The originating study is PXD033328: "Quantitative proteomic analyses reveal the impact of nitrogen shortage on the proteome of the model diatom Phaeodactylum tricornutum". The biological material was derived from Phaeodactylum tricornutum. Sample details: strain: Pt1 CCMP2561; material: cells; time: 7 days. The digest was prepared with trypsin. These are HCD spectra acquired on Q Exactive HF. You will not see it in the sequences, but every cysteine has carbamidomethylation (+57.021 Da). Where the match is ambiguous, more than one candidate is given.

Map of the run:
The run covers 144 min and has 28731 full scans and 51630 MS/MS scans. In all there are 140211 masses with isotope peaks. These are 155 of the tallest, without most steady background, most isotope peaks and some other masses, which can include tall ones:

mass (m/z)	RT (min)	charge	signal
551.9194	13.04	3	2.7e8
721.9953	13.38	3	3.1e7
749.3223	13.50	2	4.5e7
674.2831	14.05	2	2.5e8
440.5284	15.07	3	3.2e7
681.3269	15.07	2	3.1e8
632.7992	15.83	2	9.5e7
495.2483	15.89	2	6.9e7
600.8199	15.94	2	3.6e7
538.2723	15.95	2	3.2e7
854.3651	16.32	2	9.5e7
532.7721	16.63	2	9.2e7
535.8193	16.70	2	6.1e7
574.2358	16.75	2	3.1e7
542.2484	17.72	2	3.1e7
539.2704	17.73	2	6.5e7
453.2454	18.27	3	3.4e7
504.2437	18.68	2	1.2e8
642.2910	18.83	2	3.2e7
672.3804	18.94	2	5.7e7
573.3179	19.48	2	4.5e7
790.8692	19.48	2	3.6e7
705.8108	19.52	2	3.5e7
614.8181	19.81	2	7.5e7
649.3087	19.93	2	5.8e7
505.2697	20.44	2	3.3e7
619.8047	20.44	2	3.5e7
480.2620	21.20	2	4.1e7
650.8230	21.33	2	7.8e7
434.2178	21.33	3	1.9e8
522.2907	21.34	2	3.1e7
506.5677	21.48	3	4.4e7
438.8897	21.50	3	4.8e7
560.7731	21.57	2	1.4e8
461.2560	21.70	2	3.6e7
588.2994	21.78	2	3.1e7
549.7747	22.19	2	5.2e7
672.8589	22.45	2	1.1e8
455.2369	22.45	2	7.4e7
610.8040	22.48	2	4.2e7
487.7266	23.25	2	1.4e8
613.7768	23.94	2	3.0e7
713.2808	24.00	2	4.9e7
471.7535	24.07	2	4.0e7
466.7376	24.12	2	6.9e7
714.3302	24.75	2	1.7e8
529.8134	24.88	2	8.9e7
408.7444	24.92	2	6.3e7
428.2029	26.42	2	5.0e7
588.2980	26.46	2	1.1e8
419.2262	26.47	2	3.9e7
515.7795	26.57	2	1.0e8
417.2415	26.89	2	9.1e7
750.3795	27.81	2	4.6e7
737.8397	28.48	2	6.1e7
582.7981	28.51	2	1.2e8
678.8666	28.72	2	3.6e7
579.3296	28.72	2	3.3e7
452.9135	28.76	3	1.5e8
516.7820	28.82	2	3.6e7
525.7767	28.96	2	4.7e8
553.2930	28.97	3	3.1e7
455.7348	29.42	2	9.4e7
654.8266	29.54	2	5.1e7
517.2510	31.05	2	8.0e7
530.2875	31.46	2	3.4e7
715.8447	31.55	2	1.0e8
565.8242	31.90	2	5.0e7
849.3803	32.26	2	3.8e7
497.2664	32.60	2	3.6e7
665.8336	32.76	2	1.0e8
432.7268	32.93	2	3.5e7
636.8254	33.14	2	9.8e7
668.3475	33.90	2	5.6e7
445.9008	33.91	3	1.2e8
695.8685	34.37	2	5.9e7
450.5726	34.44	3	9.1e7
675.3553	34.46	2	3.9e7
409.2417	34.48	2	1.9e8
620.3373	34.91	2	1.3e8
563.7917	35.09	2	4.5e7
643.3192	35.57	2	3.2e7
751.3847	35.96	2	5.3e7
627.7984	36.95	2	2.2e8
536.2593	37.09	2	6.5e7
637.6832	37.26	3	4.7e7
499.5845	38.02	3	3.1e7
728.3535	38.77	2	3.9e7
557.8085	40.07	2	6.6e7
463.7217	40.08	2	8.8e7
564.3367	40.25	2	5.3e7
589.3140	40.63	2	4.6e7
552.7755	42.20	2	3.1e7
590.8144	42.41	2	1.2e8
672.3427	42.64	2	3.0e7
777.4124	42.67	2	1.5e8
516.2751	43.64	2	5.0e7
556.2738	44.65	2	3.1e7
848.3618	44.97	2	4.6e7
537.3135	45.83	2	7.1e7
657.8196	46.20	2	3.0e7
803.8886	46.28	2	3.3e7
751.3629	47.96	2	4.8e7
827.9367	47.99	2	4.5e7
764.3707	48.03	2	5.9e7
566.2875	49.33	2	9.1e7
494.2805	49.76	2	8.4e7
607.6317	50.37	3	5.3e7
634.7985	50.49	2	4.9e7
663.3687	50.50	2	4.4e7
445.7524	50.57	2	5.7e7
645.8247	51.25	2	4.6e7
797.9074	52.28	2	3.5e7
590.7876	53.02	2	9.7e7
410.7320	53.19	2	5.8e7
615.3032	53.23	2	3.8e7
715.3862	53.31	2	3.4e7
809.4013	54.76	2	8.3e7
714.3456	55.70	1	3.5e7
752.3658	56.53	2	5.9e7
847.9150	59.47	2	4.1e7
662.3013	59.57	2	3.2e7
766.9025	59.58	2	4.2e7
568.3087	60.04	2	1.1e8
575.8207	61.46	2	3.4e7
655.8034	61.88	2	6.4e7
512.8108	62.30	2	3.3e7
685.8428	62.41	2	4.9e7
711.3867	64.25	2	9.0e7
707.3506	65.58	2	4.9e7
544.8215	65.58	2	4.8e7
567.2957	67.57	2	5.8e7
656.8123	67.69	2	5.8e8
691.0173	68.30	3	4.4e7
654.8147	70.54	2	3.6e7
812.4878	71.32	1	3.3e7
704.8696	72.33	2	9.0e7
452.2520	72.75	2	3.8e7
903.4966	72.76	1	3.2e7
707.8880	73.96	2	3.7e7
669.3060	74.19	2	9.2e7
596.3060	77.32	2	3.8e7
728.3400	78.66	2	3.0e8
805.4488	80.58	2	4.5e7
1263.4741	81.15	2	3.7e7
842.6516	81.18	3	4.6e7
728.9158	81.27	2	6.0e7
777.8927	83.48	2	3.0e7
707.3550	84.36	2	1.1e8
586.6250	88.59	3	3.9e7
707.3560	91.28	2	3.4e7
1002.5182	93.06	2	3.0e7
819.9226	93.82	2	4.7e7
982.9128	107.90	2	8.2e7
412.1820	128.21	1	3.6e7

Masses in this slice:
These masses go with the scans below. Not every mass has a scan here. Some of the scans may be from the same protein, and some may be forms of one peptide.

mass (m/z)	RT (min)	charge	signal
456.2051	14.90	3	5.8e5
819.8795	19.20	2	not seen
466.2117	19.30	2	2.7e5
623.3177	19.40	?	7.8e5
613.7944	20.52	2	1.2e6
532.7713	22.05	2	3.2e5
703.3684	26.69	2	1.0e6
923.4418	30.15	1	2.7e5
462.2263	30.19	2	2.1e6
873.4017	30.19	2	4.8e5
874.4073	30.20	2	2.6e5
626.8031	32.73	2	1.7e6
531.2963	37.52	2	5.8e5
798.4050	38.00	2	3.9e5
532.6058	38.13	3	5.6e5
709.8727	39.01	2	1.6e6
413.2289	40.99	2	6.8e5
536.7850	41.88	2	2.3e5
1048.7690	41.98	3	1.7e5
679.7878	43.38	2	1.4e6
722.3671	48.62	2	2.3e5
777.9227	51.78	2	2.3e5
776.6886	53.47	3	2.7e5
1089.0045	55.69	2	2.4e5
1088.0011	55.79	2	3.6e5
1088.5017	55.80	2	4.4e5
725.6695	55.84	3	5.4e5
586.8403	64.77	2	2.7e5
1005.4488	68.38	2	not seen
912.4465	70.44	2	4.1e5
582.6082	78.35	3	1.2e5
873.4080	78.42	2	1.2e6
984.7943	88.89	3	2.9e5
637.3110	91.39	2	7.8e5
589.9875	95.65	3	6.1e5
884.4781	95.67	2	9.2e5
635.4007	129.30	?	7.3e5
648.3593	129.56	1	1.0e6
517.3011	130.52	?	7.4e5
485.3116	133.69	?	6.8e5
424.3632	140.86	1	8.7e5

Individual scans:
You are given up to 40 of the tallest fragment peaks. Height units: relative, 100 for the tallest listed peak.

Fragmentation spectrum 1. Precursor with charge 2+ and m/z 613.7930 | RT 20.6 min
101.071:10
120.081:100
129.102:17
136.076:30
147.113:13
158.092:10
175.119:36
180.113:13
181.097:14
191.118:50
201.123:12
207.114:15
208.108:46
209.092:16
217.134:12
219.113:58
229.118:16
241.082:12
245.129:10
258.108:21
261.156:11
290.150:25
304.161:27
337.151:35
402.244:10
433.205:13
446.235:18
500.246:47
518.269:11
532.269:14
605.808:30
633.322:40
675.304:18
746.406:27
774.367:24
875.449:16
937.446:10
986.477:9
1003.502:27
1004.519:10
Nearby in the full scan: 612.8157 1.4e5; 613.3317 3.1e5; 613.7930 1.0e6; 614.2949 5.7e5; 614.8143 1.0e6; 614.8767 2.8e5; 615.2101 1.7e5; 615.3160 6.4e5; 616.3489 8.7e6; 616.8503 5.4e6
Possible peptides:
1. FAAYVNDGQNK, probability 0.99
Explained peaks: {"101.071": "imm Q", "120.081": "imm F", "129.102": "y1-H2O", "136.076": "imm Y", "147.113": "y1", "191.118": "a2", "219.113": "b2", "261.156": "y2", "290.150": "b3", "446.235": "y4", "675.304": "y6", "774.367": "y7"}

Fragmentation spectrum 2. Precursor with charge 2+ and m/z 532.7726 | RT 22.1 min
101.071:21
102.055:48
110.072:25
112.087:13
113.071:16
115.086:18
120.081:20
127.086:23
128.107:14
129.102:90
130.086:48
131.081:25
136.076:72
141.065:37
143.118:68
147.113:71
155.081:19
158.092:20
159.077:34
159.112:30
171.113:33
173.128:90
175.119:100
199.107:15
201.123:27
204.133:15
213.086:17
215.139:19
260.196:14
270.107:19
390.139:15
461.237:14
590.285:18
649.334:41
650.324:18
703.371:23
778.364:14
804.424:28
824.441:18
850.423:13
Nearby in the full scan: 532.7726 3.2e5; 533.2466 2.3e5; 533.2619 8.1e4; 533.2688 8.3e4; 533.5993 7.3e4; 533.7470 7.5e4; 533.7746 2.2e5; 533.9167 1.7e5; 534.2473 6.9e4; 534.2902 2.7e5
Possible peptides:
1. YPTITQADR, probability 0.98
Explained peaks: {"101.071": "imm Q", "112.087": "imm R-NH3", "136.076": "imm Y", "158.092": "y1-NH3", "175.119": "y1", "590.285": "y5", "703.371": "y6", "804.424": "y7"}

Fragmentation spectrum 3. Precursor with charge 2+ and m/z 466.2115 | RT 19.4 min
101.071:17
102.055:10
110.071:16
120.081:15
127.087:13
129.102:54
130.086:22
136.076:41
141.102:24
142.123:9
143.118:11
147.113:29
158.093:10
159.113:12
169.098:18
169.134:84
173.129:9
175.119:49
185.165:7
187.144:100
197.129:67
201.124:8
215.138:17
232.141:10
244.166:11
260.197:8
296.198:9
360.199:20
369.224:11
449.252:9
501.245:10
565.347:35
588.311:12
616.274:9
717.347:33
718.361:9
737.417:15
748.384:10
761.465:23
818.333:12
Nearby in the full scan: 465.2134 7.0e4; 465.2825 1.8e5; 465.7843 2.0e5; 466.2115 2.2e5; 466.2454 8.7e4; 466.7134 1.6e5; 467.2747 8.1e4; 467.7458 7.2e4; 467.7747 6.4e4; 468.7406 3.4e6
Possible peptides:
1. LSDDYYR, probability 0.99
Explained peaks: {"136.076": "imm Y", "158.093": "y1-NH3", "173.129": "a2", "175.119": "y1", "201.124": "b2", "501.245": "y3", "616.274": "y4", "818.333": "y6"}

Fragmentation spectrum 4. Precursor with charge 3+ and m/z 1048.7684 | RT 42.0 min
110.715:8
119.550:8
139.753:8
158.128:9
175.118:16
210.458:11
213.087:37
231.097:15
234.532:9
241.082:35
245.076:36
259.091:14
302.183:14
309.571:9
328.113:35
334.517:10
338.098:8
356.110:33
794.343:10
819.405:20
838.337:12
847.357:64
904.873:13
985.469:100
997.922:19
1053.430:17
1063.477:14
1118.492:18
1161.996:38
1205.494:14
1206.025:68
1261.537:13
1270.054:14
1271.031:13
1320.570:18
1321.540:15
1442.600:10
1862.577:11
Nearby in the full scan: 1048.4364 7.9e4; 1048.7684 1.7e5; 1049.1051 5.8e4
Possible peptides:
1. EEDETESSLQSVDERDDDEDCINVGTR selected as M+2, probability 0.90
Explained peaks: {"175.118": "y1", "231.097": "a2", "241.082": "b2-H2O", "245.076": "internal-ED", "259.091": "b2", "356.110": "b3-H2O", "819.405": "y7", "838.337": "y14-H2O²⁺", "847.357": "y14²⁺", "904.873": "y15²⁺", "997.922": "y17²⁺", "1053.430": "y18-NH3²⁺", "1063.477": "y9", "1118.492": "y19²⁺", "1161.996": "y20²⁺", "1261.537": "y22-NH3²⁺", "1270.054": "y22²⁺", "1320.570": "y23²⁺", "1442.600": "y25²⁺"}

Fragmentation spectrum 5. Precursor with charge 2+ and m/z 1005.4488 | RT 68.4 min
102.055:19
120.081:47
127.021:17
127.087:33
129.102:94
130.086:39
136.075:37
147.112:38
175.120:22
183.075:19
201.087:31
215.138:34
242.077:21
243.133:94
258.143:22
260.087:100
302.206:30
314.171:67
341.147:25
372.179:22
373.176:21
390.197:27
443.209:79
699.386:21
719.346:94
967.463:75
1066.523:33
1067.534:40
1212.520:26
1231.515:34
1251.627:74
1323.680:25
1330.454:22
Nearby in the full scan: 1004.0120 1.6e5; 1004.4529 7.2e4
Possible peptides: unidentified

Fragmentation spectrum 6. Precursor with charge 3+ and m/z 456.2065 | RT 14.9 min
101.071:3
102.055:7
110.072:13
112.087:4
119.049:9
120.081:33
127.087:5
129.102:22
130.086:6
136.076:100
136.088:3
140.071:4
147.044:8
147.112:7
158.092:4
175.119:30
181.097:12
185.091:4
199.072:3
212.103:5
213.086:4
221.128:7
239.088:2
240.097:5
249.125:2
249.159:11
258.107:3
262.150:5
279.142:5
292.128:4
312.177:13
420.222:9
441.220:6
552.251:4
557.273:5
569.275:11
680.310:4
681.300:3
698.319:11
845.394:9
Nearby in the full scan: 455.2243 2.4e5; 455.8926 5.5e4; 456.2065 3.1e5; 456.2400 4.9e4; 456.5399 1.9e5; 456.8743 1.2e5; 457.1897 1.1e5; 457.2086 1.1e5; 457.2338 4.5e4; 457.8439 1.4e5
Possible peptides:
1. YQETFEQEHR, probability 0.99
Explained peaks: {"101.071": "imm Q", "102.055": "imm E", "110.072": "imm H", "112.087": "imm R-NH3", "120.081": "imm F", "136.076": "imm Y", "158.092": "y1-NH3", "175.119": "y1", "221.128": "internal-TF-CO", "240.097": "internal-QE-H2O", "249.125": "internal-TF", "258.107": "internal-QE", "292.128": "b2", "312.177": "y2", "441.220": "y3", "552.251": "y4-NH3", "569.275": "y4", "680.310": "y5-H2O", "681.300": "y5-NH3", "698.319": "y5", "845.394": "y6"}

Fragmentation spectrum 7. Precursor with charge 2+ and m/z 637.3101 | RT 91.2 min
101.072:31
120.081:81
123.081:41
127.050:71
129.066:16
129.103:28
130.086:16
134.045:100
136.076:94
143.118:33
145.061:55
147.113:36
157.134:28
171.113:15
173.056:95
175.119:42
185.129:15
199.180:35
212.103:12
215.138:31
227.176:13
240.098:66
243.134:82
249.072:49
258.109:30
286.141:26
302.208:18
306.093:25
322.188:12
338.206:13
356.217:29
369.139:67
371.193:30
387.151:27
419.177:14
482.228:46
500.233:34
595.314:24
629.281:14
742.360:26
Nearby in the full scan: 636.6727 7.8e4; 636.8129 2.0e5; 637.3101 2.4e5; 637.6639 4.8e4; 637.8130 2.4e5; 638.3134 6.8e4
Possible peptides:
1. EQELIELIGDD, probability 0.99
Explained peaks: {"101.072": "imm Q", "134.045": "y1", "240.098": "b2-H2O", "249.072": "y2", "258.109": "b2", "286.141": "internal-IGD", "306.093": "y3", "338.206": "internal-ELI-H2O", "356.217": "internal-ELI", "369.139": "b3-H2O", "371.193": "internal-QEL", "387.151": "b3", "419.177": "y4", "482.228": "b4-H2O", "500.233": "b4", "595.314": "b5-H2O", "742.360": "b6"}

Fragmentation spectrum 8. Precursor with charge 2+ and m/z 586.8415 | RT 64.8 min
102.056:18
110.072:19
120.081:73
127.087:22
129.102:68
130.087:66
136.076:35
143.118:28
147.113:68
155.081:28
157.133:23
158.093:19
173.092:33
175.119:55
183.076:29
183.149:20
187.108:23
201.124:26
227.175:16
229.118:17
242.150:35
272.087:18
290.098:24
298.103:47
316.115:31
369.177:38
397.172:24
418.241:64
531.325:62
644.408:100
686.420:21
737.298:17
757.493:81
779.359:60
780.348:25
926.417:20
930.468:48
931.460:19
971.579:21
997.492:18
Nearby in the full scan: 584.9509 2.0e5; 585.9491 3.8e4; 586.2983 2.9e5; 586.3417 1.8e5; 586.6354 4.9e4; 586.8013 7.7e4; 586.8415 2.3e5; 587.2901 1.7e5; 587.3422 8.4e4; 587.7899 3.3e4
Possible peptides:
1. EADVILLGVSR selected as M+1, probability 0.99
Explained peaks: {"102.056": "a1", "158.093": "y1-NH3", "173.092": "a2", "175.119": "y1", "183.076": "b2-H2O", "298.103": "b3-H2O", "316.115": "b3", "397.172": "b4-H2O", "418.241": "y4", "531.325": "y5", "644.408": "y6", "757.493": "y7", "971.579": "y9"}

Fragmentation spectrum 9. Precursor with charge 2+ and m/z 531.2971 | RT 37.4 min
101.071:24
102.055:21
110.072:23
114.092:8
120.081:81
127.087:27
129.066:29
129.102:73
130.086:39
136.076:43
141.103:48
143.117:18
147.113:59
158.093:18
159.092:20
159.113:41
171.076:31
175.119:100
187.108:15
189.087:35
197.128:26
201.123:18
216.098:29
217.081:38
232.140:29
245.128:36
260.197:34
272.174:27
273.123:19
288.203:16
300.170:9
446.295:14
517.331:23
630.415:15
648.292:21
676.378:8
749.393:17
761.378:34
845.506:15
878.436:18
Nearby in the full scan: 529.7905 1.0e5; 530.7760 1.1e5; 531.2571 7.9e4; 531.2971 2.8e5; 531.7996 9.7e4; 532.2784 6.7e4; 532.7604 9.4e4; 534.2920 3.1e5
Possible peptides:
1. TDSQIASVLK, probability 0.99
Explained peaks: {"101.071": "imm Q", "129.102": "y1-H2O", "130.086": "y1-NH3", "147.113": "y1", "189.087": "a2", "217.081": "b2", "260.197": "y2", "446.295": "y4", "517.331": "y5", "630.415": "y6", "845.506": "y8"}

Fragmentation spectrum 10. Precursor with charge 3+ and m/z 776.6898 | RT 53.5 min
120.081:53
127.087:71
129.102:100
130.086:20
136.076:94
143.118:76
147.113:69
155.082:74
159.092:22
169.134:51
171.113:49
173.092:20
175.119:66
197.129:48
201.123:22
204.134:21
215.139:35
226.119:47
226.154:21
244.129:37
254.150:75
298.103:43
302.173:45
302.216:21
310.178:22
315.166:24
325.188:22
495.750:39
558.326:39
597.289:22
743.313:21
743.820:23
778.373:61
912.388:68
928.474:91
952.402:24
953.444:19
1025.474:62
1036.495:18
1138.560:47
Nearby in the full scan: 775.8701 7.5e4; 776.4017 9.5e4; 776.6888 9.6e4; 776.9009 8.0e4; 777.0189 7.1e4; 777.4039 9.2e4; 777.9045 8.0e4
Possible peptides:
1. AVGPVYWETATDEDREDM[Oxidation]VK selected as M+1, probability 0.60
Explained peaks: {"129.102": "y1-H2O", "130.086": "y1-NH3", "136.076": "imm Y", "143.118": "a2", "147.113": "y1", "159.092": "imm W", "171.113": "b2", "254.150": "internal-VGP", "325.188": "b4", "952.402": "y15²⁺"}

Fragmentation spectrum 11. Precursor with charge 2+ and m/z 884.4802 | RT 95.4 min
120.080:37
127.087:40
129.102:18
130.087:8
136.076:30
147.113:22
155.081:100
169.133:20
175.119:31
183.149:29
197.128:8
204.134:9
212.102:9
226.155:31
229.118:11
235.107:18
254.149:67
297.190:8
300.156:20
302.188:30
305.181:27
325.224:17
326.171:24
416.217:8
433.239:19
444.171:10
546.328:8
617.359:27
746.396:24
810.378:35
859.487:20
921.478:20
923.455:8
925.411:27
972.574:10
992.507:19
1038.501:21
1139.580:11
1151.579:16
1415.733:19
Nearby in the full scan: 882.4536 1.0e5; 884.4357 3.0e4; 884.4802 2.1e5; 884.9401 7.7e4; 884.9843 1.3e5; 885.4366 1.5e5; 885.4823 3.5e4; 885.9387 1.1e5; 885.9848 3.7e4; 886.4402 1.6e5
Possible peptides:
1. GPVVDEQALIEALQTGK, probability 0.99
Explained peaks: {"127.087": "a2", "129.102": "y1-H2O", "130.087": "y1-NH3", "147.113": "y1", "155.081": "b2", "169.133": "internal-PV-CO", "197.128": "internal-PV", "204.134": "y2", "226.155": "a3", "254.149": "b3", "305.181": "y3", "416.217": "y4-NH3", "433.239": "y4", "444.171": "internal-DEQA", "546.328": "y5", "617.359": "y6", "746.396": "y7", "859.487": "y8", "972.574": "y9", "1151.579": "b11", "1415.733": "y13"}

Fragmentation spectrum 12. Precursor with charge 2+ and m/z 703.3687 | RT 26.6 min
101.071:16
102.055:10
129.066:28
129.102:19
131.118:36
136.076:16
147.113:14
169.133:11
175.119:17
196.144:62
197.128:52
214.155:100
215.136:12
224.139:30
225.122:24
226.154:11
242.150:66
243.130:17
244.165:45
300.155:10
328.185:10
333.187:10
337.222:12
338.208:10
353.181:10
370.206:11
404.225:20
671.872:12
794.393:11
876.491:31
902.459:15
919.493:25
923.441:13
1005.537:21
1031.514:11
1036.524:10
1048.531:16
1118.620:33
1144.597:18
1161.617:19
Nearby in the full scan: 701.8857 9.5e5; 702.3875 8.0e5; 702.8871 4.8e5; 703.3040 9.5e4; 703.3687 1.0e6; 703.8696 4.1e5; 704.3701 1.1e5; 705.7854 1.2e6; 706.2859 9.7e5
Possible peptides:
1. LQQLETQTGYPK, probability 0.99
Explained peaks: {"101.071": "imm Q", "102.055": "imm E", "129.102": "y1-H2O", "136.076": "imm Y", "147.113": "y1", "214.155": "a2", "224.139": "b2-H2O", "225.122": "b2-NH3", "226.154": "y2-H2O", "242.150": "b2", "244.165": "y2", "353.181": "b3-NH3", "370.206": "b3", "794.393": "y7", "923.441": "y8", "1036.524": "y9"}

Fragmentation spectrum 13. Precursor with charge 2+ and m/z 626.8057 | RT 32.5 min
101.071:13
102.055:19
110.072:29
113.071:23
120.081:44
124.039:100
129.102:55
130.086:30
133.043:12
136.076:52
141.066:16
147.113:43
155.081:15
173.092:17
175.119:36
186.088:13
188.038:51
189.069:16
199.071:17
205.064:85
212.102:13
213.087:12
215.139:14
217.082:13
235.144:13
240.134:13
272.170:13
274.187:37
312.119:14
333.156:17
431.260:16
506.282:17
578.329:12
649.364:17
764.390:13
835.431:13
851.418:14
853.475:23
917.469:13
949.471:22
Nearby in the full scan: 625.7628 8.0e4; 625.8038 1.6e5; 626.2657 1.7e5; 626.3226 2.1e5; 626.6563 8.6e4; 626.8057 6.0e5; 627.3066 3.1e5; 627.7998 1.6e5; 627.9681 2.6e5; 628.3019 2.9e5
Possible peptides:
1. GM[Oxidation]VNADAFNAVK, probability 0.99
Explained peaks: {"120.081": "imm F", "129.102": "y1-H2O", "130.086": "y1-NH3", "141.066": "b2-CH4SO", "147.113": "y1", "205.064": "b2", "240.134": "b3-CH4SO", "333.156": "internal-AFN", "431.260": "y4", "578.329": "y5", "649.364": "y6", "764.390": "y7", "835.431": "y8", "949.471": "y9"}

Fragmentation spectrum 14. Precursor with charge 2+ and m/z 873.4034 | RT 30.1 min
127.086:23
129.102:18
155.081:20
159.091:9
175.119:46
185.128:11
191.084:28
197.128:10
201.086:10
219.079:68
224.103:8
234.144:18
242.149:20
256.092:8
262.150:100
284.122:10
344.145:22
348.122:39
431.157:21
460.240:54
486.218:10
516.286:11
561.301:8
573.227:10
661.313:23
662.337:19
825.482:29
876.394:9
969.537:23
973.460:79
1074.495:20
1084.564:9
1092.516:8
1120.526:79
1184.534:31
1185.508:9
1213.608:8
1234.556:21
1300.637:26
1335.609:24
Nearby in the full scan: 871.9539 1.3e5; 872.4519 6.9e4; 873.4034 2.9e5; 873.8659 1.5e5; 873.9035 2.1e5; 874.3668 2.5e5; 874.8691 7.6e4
Possible peptides:
1. AAVEDWTPSQGGSPESK, probability 0.99
Explained peaks: {"129.102": "y1-H2O", "159.091": "imm W", "234.144": "y2", "242.149": "b3", "344.145": "internal-VED", "431.157": "internal-EDW", "460.240": "y4", "486.218": "b5", "661.313": "y7", "876.394": "y9", "973.460": "y10", "1074.495": "y11"}

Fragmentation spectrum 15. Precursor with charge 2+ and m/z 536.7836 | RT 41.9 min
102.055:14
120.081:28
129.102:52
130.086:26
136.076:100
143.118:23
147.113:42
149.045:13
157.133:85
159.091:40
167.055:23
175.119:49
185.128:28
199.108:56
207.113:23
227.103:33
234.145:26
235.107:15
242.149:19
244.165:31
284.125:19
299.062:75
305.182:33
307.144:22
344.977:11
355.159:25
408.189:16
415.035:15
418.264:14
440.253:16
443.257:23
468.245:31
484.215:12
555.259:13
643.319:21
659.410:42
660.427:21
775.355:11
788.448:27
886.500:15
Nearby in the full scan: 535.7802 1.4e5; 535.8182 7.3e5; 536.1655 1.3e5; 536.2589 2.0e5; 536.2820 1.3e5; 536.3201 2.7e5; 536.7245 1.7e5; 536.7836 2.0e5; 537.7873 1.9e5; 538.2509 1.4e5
Possible peptides:
1. LALDIENER, probability 0.40
Explained peaks: {"102.055": "imm E", "157.133": "a2", "175.119": "y1", "185.128": "b2", "775.355": "y6"}
Probable co-eluting peptide: ALPEGALIASK [z=2] - y1 147.113, y2 234.145, y3 305.182, y4 418.264, b5 468.245, y7 659.410, y8 788.448

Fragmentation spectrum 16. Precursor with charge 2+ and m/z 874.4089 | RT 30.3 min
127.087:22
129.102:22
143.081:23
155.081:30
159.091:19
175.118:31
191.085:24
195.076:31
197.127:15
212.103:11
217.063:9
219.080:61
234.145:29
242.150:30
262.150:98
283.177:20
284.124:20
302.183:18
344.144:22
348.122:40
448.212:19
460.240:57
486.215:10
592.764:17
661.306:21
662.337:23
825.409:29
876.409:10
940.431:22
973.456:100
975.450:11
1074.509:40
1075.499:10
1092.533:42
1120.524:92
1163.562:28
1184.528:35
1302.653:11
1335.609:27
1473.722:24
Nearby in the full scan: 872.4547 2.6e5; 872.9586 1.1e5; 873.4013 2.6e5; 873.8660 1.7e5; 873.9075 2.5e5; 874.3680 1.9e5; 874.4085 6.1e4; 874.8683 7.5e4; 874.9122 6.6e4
Possible peptides:
1. AAVEDWTPSQGGSPESK selected as M+2, probability 0.99
Explained peaks: {"129.102": "y1-H2O", "143.081": "b2", "159.091": "imm W", "234.145": "y2", "242.150": "b3", "344.144": "internal-VED", "460.240": "y4", "486.215": "b5", "876.409": "y9", "973.456": "y10", "1074.509": "y11"}

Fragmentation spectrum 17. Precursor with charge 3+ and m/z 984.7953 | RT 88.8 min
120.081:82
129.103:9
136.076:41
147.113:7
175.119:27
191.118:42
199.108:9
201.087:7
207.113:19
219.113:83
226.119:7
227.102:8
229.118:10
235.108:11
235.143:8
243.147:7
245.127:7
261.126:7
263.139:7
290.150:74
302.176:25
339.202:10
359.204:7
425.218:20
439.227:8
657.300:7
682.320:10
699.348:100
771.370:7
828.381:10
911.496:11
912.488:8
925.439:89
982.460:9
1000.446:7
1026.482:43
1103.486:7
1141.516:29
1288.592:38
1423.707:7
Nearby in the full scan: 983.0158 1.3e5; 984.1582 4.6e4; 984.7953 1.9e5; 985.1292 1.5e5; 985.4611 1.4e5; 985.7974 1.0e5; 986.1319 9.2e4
Possible peptides:
1. FAAYVNDGQNKLDDIFDTPEPYYTR, probability 0.90
Explained peaks: {"120.081": "imm F", "136.076": "imm Y", "175.119": "y1", "191.118": "a2", "199.108": "internal-TP", "207.113": "internal-AY-CO", "219.113": "b2", "227.102": "internal-PE", "229.118": "internal-LD", "235.108": "internal-AY", "235.143": "internal-YV-CO", "243.147": "internal-NK", "263.139": "internal-YV", "290.150": "b3", "439.227": "y3", "682.320": "y5-NH3", "699.348": "y5", "828.381": "y6", "925.439": "y7", "1026.482": "y8", "1141.516": "y9", "1288.592": "y10"}

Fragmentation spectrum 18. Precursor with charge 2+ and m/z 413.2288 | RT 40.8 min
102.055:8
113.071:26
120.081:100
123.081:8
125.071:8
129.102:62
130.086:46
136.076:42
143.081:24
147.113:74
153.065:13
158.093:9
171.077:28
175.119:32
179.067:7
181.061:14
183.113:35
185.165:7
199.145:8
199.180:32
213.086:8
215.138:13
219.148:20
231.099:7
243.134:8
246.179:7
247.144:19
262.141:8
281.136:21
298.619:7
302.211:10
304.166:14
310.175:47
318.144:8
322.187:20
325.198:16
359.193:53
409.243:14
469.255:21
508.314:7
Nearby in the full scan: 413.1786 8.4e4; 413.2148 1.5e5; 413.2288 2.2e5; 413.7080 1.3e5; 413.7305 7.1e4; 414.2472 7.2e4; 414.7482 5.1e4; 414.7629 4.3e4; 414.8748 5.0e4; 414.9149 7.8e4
Possible peptides: not identified

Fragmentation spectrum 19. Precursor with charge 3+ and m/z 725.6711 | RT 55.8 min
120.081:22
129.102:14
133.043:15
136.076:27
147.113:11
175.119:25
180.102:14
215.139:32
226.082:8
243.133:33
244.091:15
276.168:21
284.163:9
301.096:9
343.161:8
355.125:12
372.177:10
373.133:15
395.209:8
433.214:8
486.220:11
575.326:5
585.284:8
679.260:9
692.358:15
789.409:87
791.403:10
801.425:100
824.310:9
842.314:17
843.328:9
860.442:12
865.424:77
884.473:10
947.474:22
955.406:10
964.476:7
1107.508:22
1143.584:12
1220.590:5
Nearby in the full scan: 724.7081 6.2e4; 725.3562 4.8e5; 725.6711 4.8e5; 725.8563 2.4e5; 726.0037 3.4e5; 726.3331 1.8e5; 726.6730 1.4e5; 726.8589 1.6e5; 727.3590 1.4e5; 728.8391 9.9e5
Possible peptides:
1. LM[Oxidation]SESDYIICSAPSTVETR, probability 0.99
Explained peaks: {"133.043": "imm C(cam)", "136.076": "imm Y", "175.119": "y1", "276.168": "y2", "284.163": "b3-CH4SO", "343.161": "internal-SAPS", "395.209": "y7²⁺", "679.260": "b6", "692.358": "y6", "789.409": "y7", "824.310": "b7-H2O", "842.314": "b7", "860.442": "y8", "947.474": "y9", "955.406": "b8", "1107.508": "y10", "1220.590": "y11"}

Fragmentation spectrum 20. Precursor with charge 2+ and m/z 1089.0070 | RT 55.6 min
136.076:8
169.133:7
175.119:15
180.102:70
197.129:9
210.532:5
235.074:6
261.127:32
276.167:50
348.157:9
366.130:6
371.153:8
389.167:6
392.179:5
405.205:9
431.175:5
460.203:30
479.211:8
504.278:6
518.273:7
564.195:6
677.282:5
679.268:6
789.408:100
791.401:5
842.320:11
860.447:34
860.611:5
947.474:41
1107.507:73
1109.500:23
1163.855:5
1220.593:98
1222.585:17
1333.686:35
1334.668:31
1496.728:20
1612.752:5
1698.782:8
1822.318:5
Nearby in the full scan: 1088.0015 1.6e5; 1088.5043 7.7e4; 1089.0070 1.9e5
Possible peptides:
1. LM[Oxidation]SESDYIICSAPSTVETR selected as M+2, probability 0.99
Explained peaks: {"136.076": "imm Y", "175.119": "y1", "197.129": "b2-CH4SO", "235.074": "internal-M[Oxidation]S", "261.127": "b2", "276.167": "y2", "348.157": "b3", "366.130": "internal-SDY", "392.179": "internal-DYI", "405.205": "y3", "479.211": "internal-SDYI", "504.278": "y4", "679.268": "b6", "789.408": "y7", "842.320": "b7", "860.447": "y8", "947.474": "y9", "1107.507": "y10", "1220.593": "y11", "1333.686": "y12", "1496.728": "y13", "1698.782": "y15"}

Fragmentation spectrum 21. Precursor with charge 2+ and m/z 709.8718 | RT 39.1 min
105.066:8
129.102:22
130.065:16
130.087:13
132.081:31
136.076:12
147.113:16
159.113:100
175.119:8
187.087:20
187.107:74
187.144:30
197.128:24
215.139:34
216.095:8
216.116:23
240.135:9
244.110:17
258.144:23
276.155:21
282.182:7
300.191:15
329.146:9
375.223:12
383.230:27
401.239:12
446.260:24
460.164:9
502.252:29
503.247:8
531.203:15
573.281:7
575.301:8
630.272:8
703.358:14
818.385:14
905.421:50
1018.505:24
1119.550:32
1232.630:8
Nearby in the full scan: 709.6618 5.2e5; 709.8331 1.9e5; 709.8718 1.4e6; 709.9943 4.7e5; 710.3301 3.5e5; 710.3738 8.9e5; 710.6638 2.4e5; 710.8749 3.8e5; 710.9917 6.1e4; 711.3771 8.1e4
Possible peptides:
1. SVITLSDQEAVEK, probability 0.99
Explained peaks: {"129.102": "y1-H2O", "130.087": "y1-NH3", "147.113": "y1", "159.113": "a2", "187.107": "b2", "187.144": "internal-IT-CO", "197.128": "internal-IT-H2O", "215.139": "internal-IT", "258.144": "y2-H2O", "276.155": "y2", "282.182": "b3-H2O", "300.191": "b3", "329.146": "internal-QEA", "375.223": "y3", "383.230": "b4-H2O", "401.239": "b4", "446.260": "y4", "460.164": "internal-SDQE", "575.301": "y5", "703.358": "y6", "818.385": "y7", "905.421": "y8", "1018.505": "y9", "1119.550": "y10", "1232.630": "y11"}

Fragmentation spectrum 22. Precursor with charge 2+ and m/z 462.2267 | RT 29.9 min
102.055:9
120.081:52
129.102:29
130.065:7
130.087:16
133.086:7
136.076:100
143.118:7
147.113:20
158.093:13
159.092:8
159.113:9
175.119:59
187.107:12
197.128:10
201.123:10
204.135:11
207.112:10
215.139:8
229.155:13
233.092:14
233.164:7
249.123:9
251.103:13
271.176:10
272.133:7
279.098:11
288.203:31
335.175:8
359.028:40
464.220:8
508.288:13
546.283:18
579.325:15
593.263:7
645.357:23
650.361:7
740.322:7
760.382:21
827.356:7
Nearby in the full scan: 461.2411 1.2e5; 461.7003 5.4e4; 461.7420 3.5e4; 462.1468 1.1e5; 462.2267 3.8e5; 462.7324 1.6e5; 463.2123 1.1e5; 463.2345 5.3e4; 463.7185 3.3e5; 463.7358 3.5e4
Possible peptides:
1. YDVEELR, probability 0.99
Explained peaks: {"102.055": "imm E", "136.076": "imm Y", "158.093": "y1-NH3", "175.119": "y1", "251.103": "a2", "271.176": "y2-NH3", "279.098": "b2", "288.203": "y2", "546.283": "y4", "645.357": "y5", "760.382": "y6"}

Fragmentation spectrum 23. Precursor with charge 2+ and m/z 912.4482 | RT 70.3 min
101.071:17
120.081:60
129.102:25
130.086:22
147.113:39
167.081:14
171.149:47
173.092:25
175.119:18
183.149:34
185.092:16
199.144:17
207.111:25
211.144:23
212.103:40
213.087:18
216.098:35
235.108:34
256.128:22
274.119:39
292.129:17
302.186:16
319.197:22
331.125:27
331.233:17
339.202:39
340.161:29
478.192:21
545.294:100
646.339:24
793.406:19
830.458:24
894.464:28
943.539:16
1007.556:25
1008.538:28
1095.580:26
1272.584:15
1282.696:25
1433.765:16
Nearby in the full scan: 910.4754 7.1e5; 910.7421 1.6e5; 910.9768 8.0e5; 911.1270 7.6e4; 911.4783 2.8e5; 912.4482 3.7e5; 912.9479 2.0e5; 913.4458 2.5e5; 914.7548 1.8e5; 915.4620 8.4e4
Possible peptides:
1. FSGADPNQLTSM[Oxidation]VEALK, probability 0.99
Explained peaks: {"101.071": "imm Q", "120.081": "imm F", "129.102": "y1-H2O", "130.086": "y1-NH3", "147.113": "y1", "207.111": "a2", "216.098": "internal-SGA", "235.108": "b2", "274.119": "b3-H2O", "292.129": "b3", "331.125": "internal-SGAD", "331.233": "y3", "340.161": "internal-PNQ", "478.192": "b5", "793.406": "y7", "830.458": "y8-CH4SO", "894.464": "y8", "943.539": "y9-CH4SO", "1007.556": "y9", "1282.696": "y12-CH4SO"}

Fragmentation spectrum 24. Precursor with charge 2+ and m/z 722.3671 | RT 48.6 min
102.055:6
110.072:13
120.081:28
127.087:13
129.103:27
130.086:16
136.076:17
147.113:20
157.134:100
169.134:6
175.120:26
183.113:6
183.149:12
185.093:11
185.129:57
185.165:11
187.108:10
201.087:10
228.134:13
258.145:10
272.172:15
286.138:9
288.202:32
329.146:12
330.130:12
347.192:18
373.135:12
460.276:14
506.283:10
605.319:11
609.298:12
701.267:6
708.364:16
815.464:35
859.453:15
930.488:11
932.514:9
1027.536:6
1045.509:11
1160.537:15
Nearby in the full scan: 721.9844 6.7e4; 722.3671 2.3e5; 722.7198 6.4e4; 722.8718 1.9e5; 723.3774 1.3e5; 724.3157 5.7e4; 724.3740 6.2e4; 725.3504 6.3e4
Possible peptides:
1. AIVDDAAEQALAEK, probability 0.99
Explained peaks: {"102.055": "imm E", "129.103": "y1-H2O", "130.086": "y1-NH3", "147.113": "y1", "157.134": "a2", "185.129": "b2", "201.087": "internal-AE", "258.145": "y2-H2O", "329.146": "internal-AEQ", "330.130": "internal-VDD", "347.192": "y3", "373.135": "internal-DDAA", "460.276": "y4", "859.453": "y8", "930.488": "y9", "1045.509": "y10", "1160.537": "y11"}

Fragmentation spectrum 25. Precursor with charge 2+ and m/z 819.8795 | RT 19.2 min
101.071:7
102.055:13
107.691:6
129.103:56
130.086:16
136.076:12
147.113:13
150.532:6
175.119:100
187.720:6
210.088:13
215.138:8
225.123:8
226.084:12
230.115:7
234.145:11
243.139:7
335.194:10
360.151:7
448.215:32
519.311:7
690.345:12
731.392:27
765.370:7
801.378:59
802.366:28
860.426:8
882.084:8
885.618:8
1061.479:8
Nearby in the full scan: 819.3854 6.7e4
Possible peptides:
1. ENEDYKEPDALTSK, probability 0.90
Explained peaks: {"102.055": "a1", "129.103": "y1-H2O", "130.086": "y1-NH3", "136.076": "imm Y", "147.113": "y1", "226.084": "b2-H2O", "234.145": "y2", "335.194": "y3", "519.311": "y5", "731.392": "y7", "860.426": "y8"}

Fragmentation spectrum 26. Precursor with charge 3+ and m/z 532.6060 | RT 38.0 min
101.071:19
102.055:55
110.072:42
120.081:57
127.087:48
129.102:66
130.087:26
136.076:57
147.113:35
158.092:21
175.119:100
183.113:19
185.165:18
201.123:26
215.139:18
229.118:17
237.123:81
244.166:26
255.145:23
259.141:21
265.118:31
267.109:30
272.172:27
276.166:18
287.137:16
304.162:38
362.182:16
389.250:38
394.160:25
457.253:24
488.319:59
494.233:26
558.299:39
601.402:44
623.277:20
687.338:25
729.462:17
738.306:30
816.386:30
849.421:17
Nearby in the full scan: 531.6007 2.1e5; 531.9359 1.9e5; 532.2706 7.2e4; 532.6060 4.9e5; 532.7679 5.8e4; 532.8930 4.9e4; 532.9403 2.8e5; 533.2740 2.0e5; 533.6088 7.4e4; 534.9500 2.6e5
Possible peptides:
1. HELNEDEQLVLTR, probability 0.99
Explained peaks: {"101.071": "imm Q", "102.055": "imm E", "110.072": "imm H", "158.092": "y1-NH3", "175.119": "y1", "259.141": "y2-NH3", "267.109": "b2", "276.166": "y2", "362.182": "b3-H2O", "389.250": "y3", "488.319": "y4", "494.233": "b4", "601.402": "y5", "623.277": "b5", "729.462": "y6", "738.306": "b6"}

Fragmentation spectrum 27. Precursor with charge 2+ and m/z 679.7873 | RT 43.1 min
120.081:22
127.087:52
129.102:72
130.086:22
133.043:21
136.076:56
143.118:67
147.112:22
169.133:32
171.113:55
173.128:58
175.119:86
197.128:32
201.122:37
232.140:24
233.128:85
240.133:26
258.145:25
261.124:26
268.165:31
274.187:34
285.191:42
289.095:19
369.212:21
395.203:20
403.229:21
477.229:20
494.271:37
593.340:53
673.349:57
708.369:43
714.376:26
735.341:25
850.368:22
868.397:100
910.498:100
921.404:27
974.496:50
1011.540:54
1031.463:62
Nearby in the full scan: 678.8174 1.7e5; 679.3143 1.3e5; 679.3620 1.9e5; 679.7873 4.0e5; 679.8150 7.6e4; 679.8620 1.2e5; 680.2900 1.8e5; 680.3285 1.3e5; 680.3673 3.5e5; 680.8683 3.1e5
Possible peptides:
1. DDPYCDVVYGR, probability 0.99
Explained peaks: {"133.043": "imm C(cam)", "136.076": "imm Y", "175.119": "y1", "232.140": "y2", "395.203": "y3", "494.271": "y4", "593.340": "y5", "708.369": "y6", "868.397": "y7", "1031.463": "y8"}

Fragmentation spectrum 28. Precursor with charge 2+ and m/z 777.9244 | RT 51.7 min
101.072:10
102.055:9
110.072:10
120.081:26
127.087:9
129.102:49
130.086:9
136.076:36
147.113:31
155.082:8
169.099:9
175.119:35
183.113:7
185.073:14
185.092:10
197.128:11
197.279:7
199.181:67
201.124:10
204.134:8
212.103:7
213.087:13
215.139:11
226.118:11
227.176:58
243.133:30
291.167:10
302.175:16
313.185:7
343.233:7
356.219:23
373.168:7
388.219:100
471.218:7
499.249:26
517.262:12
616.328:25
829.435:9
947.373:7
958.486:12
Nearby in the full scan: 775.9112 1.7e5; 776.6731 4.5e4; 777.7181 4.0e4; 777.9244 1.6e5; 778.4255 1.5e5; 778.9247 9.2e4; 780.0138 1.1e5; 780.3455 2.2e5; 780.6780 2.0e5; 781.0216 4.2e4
Possible peptides:
1. ILEIQENVVEPSGK, probability 0.99
Explained peaks: {"101.072": "imm Q", "102.055": "imm E", "129.102": "y1-H2O", "130.086": "y1-NH3", "147.113": "y1", "185.092": "internal-PS", "199.181": "a2", "204.134": "y2", "215.139": "internal-LE-CO", "227.176": "b2", "243.133": "internal-LE", "291.167": "y3", "313.185": "internal-NVV", "356.219": "b3", "388.219": "y4", "471.218": "internal-QENV", "499.249": "y5-H2O", "517.262": "y5", "616.328": "y6", "829.435": "y8", "958.486": "y9"}

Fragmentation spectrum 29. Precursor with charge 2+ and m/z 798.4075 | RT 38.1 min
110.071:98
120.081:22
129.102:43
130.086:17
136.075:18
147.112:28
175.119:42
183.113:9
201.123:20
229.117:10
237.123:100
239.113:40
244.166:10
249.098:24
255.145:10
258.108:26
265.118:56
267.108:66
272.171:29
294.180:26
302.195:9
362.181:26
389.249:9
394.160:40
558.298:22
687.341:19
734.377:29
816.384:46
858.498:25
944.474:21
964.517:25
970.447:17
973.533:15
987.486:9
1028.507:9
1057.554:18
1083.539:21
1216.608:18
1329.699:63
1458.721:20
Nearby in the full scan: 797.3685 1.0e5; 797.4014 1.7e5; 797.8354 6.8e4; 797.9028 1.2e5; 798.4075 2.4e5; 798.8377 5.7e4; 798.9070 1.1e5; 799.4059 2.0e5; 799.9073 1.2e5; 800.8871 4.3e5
The same neutral mass as scan 26, at another charge and at about the same time. Shared peaks include scan 26's b2, y1 and y3.
Possible peptides:
1. HELNEDEQLVLTR, probability 0.99
Explained peaks: {"110.071": "imm H", "175.119": "y1", "239.113": "a2", "249.098": "b2-H2O", "267.108": "b2", "362.181": "b3-H2O", "389.249": "y3", "858.498": "y7", "973.533": "y8", "1216.608": "y10", "1329.699": "y11", "1458.721": "y12"}

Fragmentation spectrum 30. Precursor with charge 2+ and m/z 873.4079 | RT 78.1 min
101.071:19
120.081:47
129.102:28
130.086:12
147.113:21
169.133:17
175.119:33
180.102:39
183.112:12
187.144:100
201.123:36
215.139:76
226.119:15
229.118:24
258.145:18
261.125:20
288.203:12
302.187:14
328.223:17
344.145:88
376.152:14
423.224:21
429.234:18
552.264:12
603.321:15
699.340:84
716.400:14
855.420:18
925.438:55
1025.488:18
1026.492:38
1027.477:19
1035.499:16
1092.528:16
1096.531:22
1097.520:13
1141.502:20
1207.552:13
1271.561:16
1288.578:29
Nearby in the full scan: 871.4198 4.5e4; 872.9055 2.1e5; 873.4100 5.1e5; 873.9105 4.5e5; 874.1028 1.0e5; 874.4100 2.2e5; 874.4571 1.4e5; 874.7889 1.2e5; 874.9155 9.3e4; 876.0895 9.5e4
Possible peptides:
1. LDDIFDTPEPYYTR selected as M+1, probability 0.99
Explained peaks: {"120.081": "imm F", "175.119": "y1", "201.123": "a2", "229.118": "b2", "261.125": "internal-PY", "344.145": "b3", "699.340": "y5", "925.438": "y7", "1026.492": "y8", "1141.502": "y9", "1271.561": "y10-NH3", "1288.578": "y10"}

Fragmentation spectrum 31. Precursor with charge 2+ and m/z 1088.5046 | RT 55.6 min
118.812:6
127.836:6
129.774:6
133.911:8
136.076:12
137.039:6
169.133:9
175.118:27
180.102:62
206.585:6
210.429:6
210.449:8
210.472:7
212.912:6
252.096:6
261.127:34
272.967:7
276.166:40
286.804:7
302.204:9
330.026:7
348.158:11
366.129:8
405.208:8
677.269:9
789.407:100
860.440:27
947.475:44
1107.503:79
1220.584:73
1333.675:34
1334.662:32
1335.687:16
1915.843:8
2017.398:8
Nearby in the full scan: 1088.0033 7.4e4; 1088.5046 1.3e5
Possible peptides:
1. LM[Oxidation]SESDYIICSAPSTVETR selected as M+1, probability 0.99
Explained peaks: {"136.076": "imm Y", "175.118": "y1", "261.127": "b2", "276.166": "y2", "348.158": "b3", "366.129": "internal-SDY", "405.208": "y3", "789.407": "y7", "860.440": "y8", "947.475": "y9", "1107.503": "y10", "1220.584": "y11", "1333.675": "y12"}

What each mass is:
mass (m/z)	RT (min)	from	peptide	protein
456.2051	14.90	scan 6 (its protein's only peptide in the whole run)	YQETFEQEHR	Uncharacterized protein (B7GDZ6) (rests on one peptide)
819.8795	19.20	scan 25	ENEDYKEPDALTSK	J domain-containing protein (A0A8J9XAK7)
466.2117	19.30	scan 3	LSDDYYR	Uncharacterized protein (B7G989)
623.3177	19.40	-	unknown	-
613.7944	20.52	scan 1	FAAYVNDGQNK	peptidylprolyl isomerase (B7FZL3)
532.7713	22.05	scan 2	YPTITQADR	Protein YOP1 (B7G054)
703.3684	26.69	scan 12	LQQLETQTGYPK	Protein YOP1 (B7G054)
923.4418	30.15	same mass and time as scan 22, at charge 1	YDVEELR	2-hydroxyacid dehydrogenase (B7G8Z0)
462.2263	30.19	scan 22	YDVEELR	2-hydroxyacid dehydrogenase (B7G8Z0)
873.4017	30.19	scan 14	AAVEDWTPSQGGSPESK	J domain-containing protein (A0A8J9XAK7)
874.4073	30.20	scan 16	AAVEDWTPSQGGSPESK selected as M+2	J domain-containing protein (A0A8J9XAK7)
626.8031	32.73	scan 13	GM[Oxidation]VNADAFNAVK	2-hydroxyacid dehydrogenase (B7G8Z0)
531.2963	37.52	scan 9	TDSQIASVLK	Uncharacterized protein (B7G989)
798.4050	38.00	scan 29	HELNEDEQLVLTR	J domain-containing protein (A0A8J9XAK7)
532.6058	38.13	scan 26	HELNEDEQLVLTR	J domain-containing protein (A0A8J9XAK7)
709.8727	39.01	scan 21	SVITLSDQEAVEK	Thioredoxin domain-containing protein (A0A8J9SUH8)
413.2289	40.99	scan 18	unknown	-
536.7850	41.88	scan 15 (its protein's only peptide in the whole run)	LALDIENER (only a guess)	LRRK2 ARM repeat domain-containing protein (A0A8J9SZD1), if the peptide is right (rests on one peptide)
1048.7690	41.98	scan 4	EEDETESSLQSVDERDDDEDCINVGTR selected as M+2	Uncharacterized protein (B7G989)
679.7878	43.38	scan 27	DDPYCDVVYGR	2-hydroxyacid dehydrogenase (B7G8Z0)
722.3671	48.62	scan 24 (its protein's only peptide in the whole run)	AIVDDAAEQALAEK	Uncharacterized protein (A0A8J9X270) (rests on one peptide)
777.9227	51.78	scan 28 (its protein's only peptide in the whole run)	ILEIQENVVEPSGK	Protein farnesyltransferase/geranylgeranyltransferase type-1 subunit alpha (A0A8J9SYS7) (rests on one peptide)
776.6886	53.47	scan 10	AVGPVYWETATDEDREDM[Oxidation]VK selected as M+1 (uncertain)	J domain-containing protein (A0A8J9XAK7), if the peptide is right
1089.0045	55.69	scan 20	LM[Oxidation]SESDYIICSAPSTVETR selected as M+2	2-hydroxyacid dehydrogenase (B7G8Z0)
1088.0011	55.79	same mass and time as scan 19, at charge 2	LM[Oxidation]SESDYIICSAPSTVETR	2-hydroxyacid dehydrogenase (B7G8Z0)
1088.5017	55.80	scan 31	LM[Oxidation]SESDYIICSAPSTVETR selected as M+1	2-hydroxyacid dehydrogenase (B7G8Z0)
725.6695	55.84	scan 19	LM[Oxidation]SESDYIICSAPSTVETR	2-hydroxyacid dehydrogenase (B7G8Z0)
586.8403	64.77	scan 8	EADVILLGVSR selected as M+1	Uncharacterized protein (B7G989)
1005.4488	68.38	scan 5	unknown	-
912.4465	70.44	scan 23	FSGADPNQLTSM[Oxidation]VEALK	Thioredoxin domain-containing protein (A0A8J9SUH8)
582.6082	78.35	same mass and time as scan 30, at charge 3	LDDIFDTPEPYYTR selected as M+1	peptidylprolyl isomerase (B7FZL3)
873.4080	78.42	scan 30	LDDIFDTPEPYYTR selected as M+1	peptidylprolyl isomerase (B7FZL3)
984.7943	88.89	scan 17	FAAYVNDGQNKLDDIFDTPEPYYTR	peptidylprolyl isomerase (B7FZL3)
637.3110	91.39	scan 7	EQELIELIGDD	peptidylprolyl isomerase (B7FZL3)
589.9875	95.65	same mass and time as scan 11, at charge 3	GPVVDEQALIEALQTGK	2-hydroxyacid dehydrogenase (B7G8Z0)
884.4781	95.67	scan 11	GPVVDEQALIEALQTGK	2-hydroxyacid dehydrogenase (B7G8Z0)
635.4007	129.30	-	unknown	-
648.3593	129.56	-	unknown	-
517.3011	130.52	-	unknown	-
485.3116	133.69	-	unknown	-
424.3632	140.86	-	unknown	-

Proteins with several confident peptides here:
- Scans 1, 7, 17 and 30: 4 peptides of peptidylprolyl isomerase (PHATRDRAFT_12411, B7FZL3). These scans cover residues 25-49 and 115-125 of its 125 residues.
- Scans 2 and 12: 2 peptides of Protein YOP1 (PHATRDRAFT_46126, B7G054). These scans cover residues 19-39 of its 164 residues.
- Scans 3, 4, 8 and 9: 4 peptides of Uncharacterized protein (PHATRDRAFT_49027, B7G989). These scans cover residues 122-148, 155-164, 240-246 and 268-278 of its 411 residues.
- Scans 11, 13, 19, 20, 22, 27 and 31: 5 peptides of 2-hydroxyacid dehydrogenase (PHATRDRAFT_48946, B7G8Z0). These scans cover residues 226-232, 271-281, 289-319 and 330-346 of its 417 residues.
- Scans 14, 16, 25, 26 and 29: 3 peptides of J domain-containing protein (PTTT1_LOCUS54256, A0A8J9XAK7). These scans cover residues 195-211, 225-238 and 322-334 of its 397 residues. Scan 10 may belong here too.
- Scans 21 and 23: 2 peptides of Thioredoxin domain-containing protein (PTTT1_LOCUS1721, A0A8J9SUH8). These scans cover residues 29-41 and 115-131 of its 133 residues.